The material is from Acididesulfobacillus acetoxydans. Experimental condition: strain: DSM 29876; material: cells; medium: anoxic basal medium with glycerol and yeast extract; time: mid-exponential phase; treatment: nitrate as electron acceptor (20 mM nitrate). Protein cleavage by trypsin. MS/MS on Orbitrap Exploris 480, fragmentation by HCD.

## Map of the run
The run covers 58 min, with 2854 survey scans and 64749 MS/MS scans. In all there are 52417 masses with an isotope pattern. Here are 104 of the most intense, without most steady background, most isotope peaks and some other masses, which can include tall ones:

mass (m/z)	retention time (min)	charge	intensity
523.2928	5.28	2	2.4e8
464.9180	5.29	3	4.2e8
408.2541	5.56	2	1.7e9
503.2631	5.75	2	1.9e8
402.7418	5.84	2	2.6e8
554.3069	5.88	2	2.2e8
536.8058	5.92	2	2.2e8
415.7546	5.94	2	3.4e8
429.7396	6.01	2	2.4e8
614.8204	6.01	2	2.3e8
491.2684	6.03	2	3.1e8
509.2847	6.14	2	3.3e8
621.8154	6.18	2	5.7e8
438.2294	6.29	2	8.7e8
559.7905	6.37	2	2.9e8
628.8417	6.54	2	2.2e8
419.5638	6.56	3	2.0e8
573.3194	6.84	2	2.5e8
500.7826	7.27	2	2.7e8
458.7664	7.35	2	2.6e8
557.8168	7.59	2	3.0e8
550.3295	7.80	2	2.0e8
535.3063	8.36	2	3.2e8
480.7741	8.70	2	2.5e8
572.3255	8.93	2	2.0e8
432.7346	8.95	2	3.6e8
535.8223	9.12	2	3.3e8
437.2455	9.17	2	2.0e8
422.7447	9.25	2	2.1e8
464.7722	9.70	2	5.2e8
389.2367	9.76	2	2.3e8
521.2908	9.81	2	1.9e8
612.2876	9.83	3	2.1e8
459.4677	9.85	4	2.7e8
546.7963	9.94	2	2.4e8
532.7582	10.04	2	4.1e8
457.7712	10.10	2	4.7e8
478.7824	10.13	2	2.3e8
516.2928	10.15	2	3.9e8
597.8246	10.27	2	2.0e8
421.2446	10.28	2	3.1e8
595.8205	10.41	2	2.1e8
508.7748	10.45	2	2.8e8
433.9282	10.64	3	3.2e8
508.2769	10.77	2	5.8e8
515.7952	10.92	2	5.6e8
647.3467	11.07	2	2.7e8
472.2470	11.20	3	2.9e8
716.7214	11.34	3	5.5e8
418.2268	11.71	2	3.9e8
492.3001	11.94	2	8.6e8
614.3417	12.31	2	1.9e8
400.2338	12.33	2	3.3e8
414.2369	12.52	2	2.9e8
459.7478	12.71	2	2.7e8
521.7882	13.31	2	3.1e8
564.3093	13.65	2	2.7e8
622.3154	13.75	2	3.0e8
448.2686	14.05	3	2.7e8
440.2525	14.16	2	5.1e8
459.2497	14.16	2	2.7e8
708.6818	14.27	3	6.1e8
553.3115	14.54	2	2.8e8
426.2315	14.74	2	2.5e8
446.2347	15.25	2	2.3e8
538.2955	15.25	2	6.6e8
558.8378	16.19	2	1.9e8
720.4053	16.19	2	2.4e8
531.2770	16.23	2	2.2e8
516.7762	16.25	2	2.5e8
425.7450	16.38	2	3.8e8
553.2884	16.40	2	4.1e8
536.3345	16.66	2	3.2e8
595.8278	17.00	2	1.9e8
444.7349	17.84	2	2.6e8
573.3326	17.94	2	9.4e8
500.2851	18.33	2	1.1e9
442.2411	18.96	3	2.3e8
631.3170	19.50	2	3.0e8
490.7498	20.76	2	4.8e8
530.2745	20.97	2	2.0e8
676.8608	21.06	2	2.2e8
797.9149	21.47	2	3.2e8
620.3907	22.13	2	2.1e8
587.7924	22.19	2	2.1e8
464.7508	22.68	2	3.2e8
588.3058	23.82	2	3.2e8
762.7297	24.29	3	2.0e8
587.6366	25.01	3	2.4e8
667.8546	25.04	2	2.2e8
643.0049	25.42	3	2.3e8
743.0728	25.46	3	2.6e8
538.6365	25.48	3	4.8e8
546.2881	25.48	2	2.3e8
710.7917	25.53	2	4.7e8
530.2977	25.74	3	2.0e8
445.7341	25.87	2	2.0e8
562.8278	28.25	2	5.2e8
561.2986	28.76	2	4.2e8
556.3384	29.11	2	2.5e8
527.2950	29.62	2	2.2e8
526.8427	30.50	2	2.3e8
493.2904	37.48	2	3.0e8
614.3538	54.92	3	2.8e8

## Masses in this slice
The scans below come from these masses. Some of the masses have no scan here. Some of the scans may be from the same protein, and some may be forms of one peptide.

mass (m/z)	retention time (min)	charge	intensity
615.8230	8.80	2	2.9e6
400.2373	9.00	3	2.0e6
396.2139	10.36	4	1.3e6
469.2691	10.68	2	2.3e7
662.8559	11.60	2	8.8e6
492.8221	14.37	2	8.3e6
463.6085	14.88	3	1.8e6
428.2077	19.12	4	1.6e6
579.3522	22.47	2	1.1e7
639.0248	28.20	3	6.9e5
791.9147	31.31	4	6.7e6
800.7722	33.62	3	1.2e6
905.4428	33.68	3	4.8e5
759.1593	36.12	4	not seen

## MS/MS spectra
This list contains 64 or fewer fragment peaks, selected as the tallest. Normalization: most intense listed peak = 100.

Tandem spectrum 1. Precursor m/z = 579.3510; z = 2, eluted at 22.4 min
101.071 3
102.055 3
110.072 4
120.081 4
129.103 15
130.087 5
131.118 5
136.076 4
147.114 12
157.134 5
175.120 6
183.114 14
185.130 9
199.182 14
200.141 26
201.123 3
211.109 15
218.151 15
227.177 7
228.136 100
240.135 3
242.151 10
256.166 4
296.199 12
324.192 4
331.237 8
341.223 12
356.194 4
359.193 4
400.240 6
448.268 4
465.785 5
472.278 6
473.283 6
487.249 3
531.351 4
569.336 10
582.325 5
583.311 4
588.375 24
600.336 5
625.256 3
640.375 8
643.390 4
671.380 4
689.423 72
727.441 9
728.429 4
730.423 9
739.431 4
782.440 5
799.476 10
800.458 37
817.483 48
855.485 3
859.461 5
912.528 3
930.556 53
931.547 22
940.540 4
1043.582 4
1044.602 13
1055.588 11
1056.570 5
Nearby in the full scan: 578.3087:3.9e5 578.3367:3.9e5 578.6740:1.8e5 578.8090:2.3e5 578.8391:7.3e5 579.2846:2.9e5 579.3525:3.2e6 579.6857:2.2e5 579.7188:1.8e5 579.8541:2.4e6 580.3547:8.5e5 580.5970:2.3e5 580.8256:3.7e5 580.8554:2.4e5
Peptide call: LNIQTGSLIAK
Estimated confidence: confident
Fragment annotation: 101.071 Q immonium, 129.103 y1-H2O, 130.087 y1-NH3, 147.114 y1, 157.134 int. IA-CO, 185.130 int. IA, 199.182 int. LI-CO, 200.141 a2, 201.123 y2-NH3, 211.109 b2-NH3, 218.151 y2, 227.177 int. LI, 228.136 b2, 242.151 int. IQ, 324.192 b3-NH3, 331.237 y3, 341.223 b3, 356.194 int. NIQ, 359.193 int. TGSL, 400.240 y8-H2O 2+, 465.785 y9 2+, 531.351 y5, 588.375 y6, 689.423 y7, 799.476 y8-H2O, 800.458 y8-NH3, 817.483 y8, 930.556 y9, 940.540 b9, 1044.602 y10

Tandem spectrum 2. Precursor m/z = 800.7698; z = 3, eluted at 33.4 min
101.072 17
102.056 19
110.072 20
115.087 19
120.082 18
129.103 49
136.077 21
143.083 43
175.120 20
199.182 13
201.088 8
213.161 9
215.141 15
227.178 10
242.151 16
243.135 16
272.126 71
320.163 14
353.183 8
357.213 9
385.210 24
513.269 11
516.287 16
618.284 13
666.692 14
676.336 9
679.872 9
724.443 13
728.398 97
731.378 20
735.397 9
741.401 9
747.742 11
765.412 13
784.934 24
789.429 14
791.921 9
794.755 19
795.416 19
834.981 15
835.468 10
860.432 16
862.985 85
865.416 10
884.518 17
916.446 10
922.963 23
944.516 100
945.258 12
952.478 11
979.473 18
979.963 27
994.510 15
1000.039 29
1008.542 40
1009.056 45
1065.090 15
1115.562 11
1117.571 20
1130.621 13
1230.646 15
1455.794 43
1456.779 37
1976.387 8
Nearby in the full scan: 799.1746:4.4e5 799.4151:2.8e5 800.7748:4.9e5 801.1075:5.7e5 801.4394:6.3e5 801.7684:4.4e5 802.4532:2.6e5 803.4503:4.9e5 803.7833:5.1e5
Peptide call: AAELQYGVIPKLEKELGEAEGR
Estimated confidence: confident
Fragment annotation: 101.072 Q immonium, 102.056 E immonium, 115.087 a2, 136.077 Y immonium, 143.083 b2, 175.120 y1, 201.088 int. AE, 213.161 int. VI, 215.141 int. EL-CO, 242.151 int. LQ, 243.135 int. EL, 272.126 b3, 320.163 int. YGV, 357.213 a4, 385.210 b4, 513.269 b5, 618.284 y6, 676.336 b6, 679.872 y12 2+, 728.398 y13 2+, 731.378 y7, 784.934 y14 2+, 835.468 b15 2+, 862.985 y16 2+, 944.516 y17 2+, 1000.039 y18-NH3 2+, 1008.542 y18 2+, 1065.090 y19 2+, 1230.646 y11, 1455.794 y13

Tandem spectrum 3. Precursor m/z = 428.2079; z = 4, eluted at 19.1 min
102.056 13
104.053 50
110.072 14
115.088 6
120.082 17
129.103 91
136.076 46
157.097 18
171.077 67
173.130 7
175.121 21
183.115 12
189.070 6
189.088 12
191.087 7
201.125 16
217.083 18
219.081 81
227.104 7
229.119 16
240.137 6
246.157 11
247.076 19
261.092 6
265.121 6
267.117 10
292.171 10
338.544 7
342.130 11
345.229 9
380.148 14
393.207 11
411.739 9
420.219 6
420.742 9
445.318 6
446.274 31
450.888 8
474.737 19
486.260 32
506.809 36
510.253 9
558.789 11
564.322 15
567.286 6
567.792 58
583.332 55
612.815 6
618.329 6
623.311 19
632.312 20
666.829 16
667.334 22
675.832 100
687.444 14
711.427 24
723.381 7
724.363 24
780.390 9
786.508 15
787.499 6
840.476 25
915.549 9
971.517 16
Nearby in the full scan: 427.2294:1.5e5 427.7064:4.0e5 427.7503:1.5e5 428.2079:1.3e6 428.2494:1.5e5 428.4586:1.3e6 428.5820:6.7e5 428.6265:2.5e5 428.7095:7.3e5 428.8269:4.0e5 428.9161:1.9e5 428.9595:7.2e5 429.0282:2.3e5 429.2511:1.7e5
Peptide call: IDMSEYMEKHTVAR
Estimated confidence: confident
Fragment annotation: 102.056 E immonium, 104.053 M immonium, 110.072 H immonium, 136.076 Y immonium, 175.121 y1, 189.088 int. SE-CO, 191.087 int. MS-CO, 201.125 a2, 217.083 int. SE, 219.081 int. MS, 229.119 b2, 246.157 y2, 247.076 int. DM, 261.092 int. ME, 292.171 y5 2+, 345.229 y3, 380.148 int. SEY, 411.739 y7-H2O 2+, 420.742 y7 2+, 446.274 y4, 450.888 y11 3+, 486.260 y8 2+, 558.789 y9-H2O 2+, 567.792 y9 2+, 583.332 y5, 623.311 y10-H2O 2+, 632.312 y10 2+, 666.829 y11-H2O 2+, 667.334 y11-H2O 2+ isotope, 675.832 y11 2+, 711.427 y6, 840.476 y7, 971.517 y8

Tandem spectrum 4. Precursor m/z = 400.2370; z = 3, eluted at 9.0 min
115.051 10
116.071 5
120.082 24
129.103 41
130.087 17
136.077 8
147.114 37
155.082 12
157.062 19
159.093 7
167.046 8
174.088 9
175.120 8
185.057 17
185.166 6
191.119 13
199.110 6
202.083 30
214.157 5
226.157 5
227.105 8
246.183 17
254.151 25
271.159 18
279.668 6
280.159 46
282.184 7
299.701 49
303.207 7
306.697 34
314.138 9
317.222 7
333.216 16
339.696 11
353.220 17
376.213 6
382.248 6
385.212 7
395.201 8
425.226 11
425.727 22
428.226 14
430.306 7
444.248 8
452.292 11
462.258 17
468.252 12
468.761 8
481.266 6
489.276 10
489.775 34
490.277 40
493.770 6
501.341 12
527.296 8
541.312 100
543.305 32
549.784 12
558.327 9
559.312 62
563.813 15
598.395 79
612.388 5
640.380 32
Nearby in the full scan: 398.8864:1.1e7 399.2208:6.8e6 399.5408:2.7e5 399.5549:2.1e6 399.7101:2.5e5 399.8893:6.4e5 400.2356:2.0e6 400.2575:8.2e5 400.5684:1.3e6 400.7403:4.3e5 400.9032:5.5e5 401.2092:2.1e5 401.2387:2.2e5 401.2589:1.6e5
Peptide call: IVRGDVPESVK
Estimated confidence: probable
Fragment annotation: 129.103 y1-H2O, 130.087 y1-NH3, 147.114 y1, 185.166 a2, 246.183 y2, 271.159 b5 2+, 280.159 y5 2+, 314.138 int. PES, 333.216 y3, 425.226 b8-NH3 2+, 428.226 int. VRGD, 444.248 y4-H2O, 462.258 y4, 468.252 b9-H2O 2+, 493.770 y9 2+, 541.312 b5, 543.305 y10 2+, 559.312 y5, 612.388 a6, 640.380 b6

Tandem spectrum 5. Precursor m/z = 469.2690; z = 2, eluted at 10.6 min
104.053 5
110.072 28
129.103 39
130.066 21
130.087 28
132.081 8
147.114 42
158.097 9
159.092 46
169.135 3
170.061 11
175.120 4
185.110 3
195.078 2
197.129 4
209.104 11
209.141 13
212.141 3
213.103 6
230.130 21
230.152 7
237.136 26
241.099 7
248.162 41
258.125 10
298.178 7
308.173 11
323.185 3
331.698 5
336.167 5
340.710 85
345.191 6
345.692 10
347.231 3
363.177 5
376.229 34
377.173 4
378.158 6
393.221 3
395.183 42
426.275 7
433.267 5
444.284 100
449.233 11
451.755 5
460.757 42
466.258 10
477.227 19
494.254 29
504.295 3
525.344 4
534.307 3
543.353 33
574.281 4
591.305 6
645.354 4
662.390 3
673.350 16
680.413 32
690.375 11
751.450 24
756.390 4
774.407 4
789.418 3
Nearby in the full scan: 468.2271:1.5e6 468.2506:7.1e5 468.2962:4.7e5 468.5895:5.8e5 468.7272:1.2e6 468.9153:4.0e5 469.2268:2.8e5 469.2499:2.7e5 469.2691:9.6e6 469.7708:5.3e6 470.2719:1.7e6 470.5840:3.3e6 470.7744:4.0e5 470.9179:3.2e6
Peptide call: WAHVPVTK
Estimated confidence: confident
Fragment annotation: 110.072 H immonium, 129.103 y1-H2O, 130.087 y1-NH3, 147.114 y1, 159.092 W immonium, 169.135 int. VP-CO, 197.129 int. VP, 209.104 int. AH, 209.141 int. HV-CO, 230.130 a2, 230.152 y2-H2O, 237.136 int. HV, 248.162 y2, 258.125 b2, 298.178 int. PVT, 308.173 int. AHV, 340.710 y6 2+, 345.692 b6 2+, 347.231 y3, 376.229 y7 2+, 377.173 b3-H2O, 395.183 b3, 426.275 y4-H2O, 444.284 y4, 460.757 p-NH3 2+, 466.258 a4, 494.254 b4, 525.344 y5-H2O, 543.353 y5, 591.305 b5, 680.413 y6, 690.375 b6, 751.450 y7

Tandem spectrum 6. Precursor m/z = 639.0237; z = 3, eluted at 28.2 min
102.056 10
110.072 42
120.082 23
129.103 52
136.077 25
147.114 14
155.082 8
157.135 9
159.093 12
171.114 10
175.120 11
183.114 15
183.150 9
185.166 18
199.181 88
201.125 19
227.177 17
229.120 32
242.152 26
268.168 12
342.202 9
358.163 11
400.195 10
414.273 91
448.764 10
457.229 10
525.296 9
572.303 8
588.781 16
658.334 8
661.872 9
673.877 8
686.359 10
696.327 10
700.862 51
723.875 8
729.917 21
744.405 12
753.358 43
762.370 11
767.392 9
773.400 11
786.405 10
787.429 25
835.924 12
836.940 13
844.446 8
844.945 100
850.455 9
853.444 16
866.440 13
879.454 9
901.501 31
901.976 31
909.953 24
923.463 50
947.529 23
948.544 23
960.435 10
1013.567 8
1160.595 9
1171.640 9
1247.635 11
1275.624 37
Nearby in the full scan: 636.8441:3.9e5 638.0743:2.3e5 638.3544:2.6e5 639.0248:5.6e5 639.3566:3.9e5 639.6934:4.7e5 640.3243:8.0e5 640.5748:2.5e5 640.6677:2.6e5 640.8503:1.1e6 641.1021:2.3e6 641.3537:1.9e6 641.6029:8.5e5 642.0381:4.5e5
Peptide call: LDEVIIFHPLGPEHIGK with an M+1 precursor
Estimated confidence: possible
Fragment annotation: 102.056 E immonium, 110.072 H immonium, 120.082 F immonium, 129.103 y1-H2O, 147.114 y1, 201.125 a2, 229.120 b2, 358.163 b3, 457.229 b4, 947.529 y9

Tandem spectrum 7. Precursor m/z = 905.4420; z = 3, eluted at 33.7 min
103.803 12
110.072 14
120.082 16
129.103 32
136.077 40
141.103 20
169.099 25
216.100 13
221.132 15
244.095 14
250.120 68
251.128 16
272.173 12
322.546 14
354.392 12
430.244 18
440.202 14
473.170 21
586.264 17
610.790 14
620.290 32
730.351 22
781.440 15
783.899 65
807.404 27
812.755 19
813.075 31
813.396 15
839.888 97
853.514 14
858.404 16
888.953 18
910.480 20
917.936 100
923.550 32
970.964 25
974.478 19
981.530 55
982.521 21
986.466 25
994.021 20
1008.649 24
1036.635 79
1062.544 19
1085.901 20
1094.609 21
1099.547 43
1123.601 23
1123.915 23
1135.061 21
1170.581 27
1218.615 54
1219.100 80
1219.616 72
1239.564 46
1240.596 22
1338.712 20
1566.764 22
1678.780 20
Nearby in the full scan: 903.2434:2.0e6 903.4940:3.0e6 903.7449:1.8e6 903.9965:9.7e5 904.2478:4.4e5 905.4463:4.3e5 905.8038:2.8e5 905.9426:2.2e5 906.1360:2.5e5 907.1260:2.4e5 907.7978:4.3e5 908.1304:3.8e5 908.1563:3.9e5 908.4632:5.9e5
Peptide call: unassigned

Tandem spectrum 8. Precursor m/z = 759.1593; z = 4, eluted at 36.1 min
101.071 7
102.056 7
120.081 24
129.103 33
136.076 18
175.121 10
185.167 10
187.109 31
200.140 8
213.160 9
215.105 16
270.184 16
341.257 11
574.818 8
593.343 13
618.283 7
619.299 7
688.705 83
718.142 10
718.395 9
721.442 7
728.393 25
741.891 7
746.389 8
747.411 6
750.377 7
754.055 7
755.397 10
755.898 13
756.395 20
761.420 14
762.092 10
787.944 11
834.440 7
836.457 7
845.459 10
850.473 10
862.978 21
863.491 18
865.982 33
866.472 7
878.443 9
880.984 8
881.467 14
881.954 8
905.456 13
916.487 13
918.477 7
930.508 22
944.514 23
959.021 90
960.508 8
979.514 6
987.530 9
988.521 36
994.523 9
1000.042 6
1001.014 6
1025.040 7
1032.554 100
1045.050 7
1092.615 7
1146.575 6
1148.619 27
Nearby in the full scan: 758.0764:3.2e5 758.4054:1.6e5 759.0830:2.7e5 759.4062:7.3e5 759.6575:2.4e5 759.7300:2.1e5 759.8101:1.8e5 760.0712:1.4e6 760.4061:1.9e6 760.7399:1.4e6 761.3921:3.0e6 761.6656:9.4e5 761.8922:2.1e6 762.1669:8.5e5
Relative to scan 2, this peptide measures about 633.32 Da heavier. The peaks in common include that scan's y1, y6, y13 2+, y16 2+ and y17 2+. Shifted by that mass: that scan's b5 to 1146.575 (b10 here).
Peptide call: LDYNKAAELQYGVIPKLEKELGEAEGR
Estimated confidence: probable
Fragment annotation: 101.071 Q immonium, 102.056 E immonium, 136.076 Y immonium, 175.121 y1, 618.283 y6, 728.393 y13 2+, 862.978 y16 2+, 881.467 y24 3+, 944.514 y17 2+, 959.021 b17 2+, 988.521 y9, 1000.042 y18-NH3 2+, 1146.575 b10

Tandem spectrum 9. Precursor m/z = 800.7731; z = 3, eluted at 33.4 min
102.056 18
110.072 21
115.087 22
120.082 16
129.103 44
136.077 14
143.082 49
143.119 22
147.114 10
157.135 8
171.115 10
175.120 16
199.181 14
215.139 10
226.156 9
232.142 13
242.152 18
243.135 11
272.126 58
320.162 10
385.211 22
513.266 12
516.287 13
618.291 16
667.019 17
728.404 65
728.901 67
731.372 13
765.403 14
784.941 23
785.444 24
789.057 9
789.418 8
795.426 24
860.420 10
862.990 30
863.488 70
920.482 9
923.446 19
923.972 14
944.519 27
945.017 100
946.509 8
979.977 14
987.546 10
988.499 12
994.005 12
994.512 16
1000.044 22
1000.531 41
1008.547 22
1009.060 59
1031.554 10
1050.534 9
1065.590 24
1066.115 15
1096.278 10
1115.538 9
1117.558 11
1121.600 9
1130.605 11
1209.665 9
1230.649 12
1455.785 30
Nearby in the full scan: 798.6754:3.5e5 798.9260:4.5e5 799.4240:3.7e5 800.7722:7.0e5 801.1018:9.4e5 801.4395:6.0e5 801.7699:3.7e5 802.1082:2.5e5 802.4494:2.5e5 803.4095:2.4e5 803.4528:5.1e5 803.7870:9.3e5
Same precursor as scan 2 and at about the same time. Shared peaks include scan 2's y7, y11, y13, y13 2+, y14 2+, y16 2+, y17 2+ and y18 2+.
Peptide call: AAELQYGVIPKLEKELGEAEGR
Estimated confidence: confident
Fragment annotation: 102.056 E immonium, 115.087 a2, 136.077 Y immonium, 143.082 b2, 175.120 y1, 232.142 y2, 272.126 b3, 320.162 int. YGV, 385.211 b4, 513.266 b5, 618.291 y6, 728.404 y13 2+, 728.901 y13 2+ isotope, 731.372 y7, 784.941 y14 2+, 785.444 y14 2+ isotope, 860.420 y8, 862.990 y16 2+, 944.519 y17 2+, 1000.044 y18-NH3 2+, 1008.547 y18 2+, 1117.558 y10, 1230.649 y11, 1455.785 y13

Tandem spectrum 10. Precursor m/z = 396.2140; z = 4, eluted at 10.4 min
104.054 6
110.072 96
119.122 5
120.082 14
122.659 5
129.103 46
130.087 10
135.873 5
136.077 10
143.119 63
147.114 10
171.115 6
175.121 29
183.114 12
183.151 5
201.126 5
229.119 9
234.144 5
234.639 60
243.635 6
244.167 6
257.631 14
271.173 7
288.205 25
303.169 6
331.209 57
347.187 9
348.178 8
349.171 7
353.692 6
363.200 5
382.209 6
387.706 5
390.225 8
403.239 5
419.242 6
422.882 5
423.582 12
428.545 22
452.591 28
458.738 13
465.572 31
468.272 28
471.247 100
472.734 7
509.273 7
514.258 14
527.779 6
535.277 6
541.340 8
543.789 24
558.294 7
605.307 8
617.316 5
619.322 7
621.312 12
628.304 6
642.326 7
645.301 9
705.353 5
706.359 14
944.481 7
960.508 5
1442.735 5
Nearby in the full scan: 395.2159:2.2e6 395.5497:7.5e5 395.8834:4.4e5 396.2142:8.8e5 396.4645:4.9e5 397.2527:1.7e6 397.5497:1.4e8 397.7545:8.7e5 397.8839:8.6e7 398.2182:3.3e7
Peptide call: GLKERYETHHGVR
Estimated confidence: confident
Fragment annotation: 110.072 H immonium, 136.077 Y immonium, 143.119 a2, 171.115 b2, 175.121 y1, 234.639 y4 2+, 303.169 y5 2+, 331.209 y3, 353.692 y6 2+, 428.545 y10 3+, 468.272 y4, 471.247 y11 3+, 617.316 b10-H2O 2+, 642.326 y10 2+, 706.359 y11 2+

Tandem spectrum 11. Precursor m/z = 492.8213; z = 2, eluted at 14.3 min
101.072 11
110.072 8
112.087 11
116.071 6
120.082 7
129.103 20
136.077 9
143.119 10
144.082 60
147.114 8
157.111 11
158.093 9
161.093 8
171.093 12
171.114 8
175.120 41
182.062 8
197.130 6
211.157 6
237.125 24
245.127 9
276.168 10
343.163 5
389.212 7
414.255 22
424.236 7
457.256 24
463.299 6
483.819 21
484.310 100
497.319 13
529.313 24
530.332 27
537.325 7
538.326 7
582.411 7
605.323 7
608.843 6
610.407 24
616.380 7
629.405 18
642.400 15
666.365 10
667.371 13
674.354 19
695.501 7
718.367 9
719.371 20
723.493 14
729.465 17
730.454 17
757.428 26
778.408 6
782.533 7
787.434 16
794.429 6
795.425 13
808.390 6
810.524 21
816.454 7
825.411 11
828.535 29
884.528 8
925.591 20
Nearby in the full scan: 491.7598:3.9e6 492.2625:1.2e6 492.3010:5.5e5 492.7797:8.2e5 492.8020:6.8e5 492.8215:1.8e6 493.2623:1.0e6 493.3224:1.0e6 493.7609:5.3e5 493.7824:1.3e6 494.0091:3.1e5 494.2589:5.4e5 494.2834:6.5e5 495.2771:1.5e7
Peptide call: RVIQILSR
Estimated confidence: confident
Fragment annotation: 101.072 Q immonium, 112.087 R-NH3 immonium, 157.111 y1-H2O, 158.093 y1-NH3, 175.120 y1, 245.127 y2-NH3, 483.819 p-H2O 2+, 484.310 p-NH3 2+, 497.319 b4, 582.411 a5, 610.407 b5, 616.380 y5, 695.501 a6, 723.493 b6, 729.465 y6, 782.533 a7, 810.524 b7, 828.535 y7
Probably mixed in: VGPTVAAAVAK (2+, m/z 492.30): 147.114 y1, 530.332 y6, 629.405 y7, 730.454 y8, 884.528 y10

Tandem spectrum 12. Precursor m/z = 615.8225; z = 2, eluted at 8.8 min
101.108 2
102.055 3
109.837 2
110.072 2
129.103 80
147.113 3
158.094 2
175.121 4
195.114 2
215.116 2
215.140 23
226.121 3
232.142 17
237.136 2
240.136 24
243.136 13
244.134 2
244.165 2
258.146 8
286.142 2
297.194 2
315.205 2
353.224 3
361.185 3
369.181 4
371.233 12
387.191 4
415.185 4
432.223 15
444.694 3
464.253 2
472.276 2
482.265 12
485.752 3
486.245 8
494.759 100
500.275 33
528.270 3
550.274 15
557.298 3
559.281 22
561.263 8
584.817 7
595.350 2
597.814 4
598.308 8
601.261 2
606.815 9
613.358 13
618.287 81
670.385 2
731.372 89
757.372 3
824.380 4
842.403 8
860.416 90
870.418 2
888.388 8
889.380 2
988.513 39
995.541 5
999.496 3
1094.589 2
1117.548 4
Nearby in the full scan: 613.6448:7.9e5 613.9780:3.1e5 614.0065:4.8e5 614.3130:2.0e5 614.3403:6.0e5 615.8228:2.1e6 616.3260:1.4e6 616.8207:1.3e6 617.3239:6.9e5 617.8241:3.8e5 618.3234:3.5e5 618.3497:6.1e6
Against scan 2, this peptide measures about 1169.66 Da lighter. Shared peaks include that scan's y1, y6 and y7.
Peptide call: LEKELGEAEGR
Estimated confidence: confident
Fragment annotation: 101.108 K immonium, 102.055 E immonium, 158.094 y1-NH3, 175.121 y1, 215.116 y2-NH3, 215.140 a2, 232.142 y2, 240.136 int. EK-H2O, 243.136 b2, 258.146 int. EK, 353.224 b3-H2O, 361.185 y3, 369.181 int. EKE-H2O, 371.233 b3, 387.191 int. EKE, 432.223 y4, 472.276 a4, 482.265 b4-H2O, 485.752 y9-H2O 2+, 486.245 y9-NH3 2+, 494.759 y9 2+, 500.275 b4, 550.274 y10-H2O 2+, 559.281 y10 2+, 561.263 y5, 595.350 b5-H2O, 601.261 y6-NH3, 606.815 p-H2O 2+, 613.358 b5, 618.287 y6, 670.385 b6, 731.372 y7, 842.403 y8-H2O, 860.416 y8, 988.513 y9, 999.496 b9, 1117.548 y10

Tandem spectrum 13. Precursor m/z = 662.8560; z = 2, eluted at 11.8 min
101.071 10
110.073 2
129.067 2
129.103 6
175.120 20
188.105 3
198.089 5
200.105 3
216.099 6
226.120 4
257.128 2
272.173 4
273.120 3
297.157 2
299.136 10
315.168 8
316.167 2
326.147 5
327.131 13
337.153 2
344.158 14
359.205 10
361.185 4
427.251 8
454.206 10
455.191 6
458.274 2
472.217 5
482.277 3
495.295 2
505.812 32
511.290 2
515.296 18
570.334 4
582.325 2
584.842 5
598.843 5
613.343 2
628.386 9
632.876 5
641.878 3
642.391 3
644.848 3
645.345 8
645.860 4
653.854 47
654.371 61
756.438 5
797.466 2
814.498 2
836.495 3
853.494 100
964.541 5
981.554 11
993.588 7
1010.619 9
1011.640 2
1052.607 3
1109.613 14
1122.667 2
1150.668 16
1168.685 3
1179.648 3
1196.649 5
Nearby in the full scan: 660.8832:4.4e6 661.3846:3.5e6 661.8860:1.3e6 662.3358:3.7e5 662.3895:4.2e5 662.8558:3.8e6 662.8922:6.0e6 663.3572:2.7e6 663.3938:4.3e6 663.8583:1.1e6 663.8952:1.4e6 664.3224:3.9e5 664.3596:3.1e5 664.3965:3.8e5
Peptide call: QSGAQPQLGVSPR
Estimated confidence: confident
Fragment annotation: 101.071 a1, 129.067 int. GA, 175.120 y1, 188.105 a2, 198.089 b2-H2O, 200.105 int. AQ, 216.099 b2, 226.120 int. QP, 257.128 int. GAQ, 272.173 y2, 273.120 b3, 297.157 int. AQP, 326.147 b4-H2O, 327.131 b4-NH3, 344.158 b4, 359.205 y3, 427.251 y8 2+, 454.206 b5-H2O, 455.191 b5-NH3, 458.274 y4, 472.217 b5, 482.277 y9-H2O 2+, 495.295 int. PQLGV, 515.296 y5, 628.386 y6, 653.854 p-H2O 2+, 756.438 y7, 853.494 y8, 981.554 y9, 1109.613 y11, 1196.649 y12
Probably mixed in: KGEPVAIGRLER (2+, m/z 662.89): 315.168 b3, 511.290 b5, 582.325 b6, 814.498 y7, 1010.619 y9, 1150.668 b11

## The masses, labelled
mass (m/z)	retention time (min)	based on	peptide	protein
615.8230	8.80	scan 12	LEKELGEAEGR	clpB
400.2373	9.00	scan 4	IVRGDVPESVK	clpB
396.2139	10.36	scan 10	GLKERYETHHGVR	clpB
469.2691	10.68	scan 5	WAHVPVTK	clpB
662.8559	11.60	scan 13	QSGAQPQLGVSPR	clpB
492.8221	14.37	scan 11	RVIQILSR	clpB
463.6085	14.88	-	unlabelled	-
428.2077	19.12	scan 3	IDMSEYMEKHTVAR	clpB
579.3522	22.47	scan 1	LNIQTGSLIAK	clpB
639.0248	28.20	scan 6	LDEVIIFHPLGPEHIGK with an M+1 precursor (only a guess)	clpB, if the peptide is right
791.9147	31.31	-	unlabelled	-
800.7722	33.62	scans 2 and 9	AAELQYGVIPKLEKELGEAEGR	clpB
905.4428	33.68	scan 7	unlabelled	-
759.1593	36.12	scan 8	LDYNKAAELQYGVIPKLEKELGEAEGR	clpB

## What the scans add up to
- Scans 1, 2, 3, 4, 5, 8, 9, 10, 11, 12 and 13: 10 peptides of Chaperone protein ClpB (clpB, A0A8S0WGE1). These scans cover residues 55-65, 76-88, 192-199, 226-236, 354-366, 495-521, 546-553 and 635-648 of its 865 residues. Scan 6 may belong here too.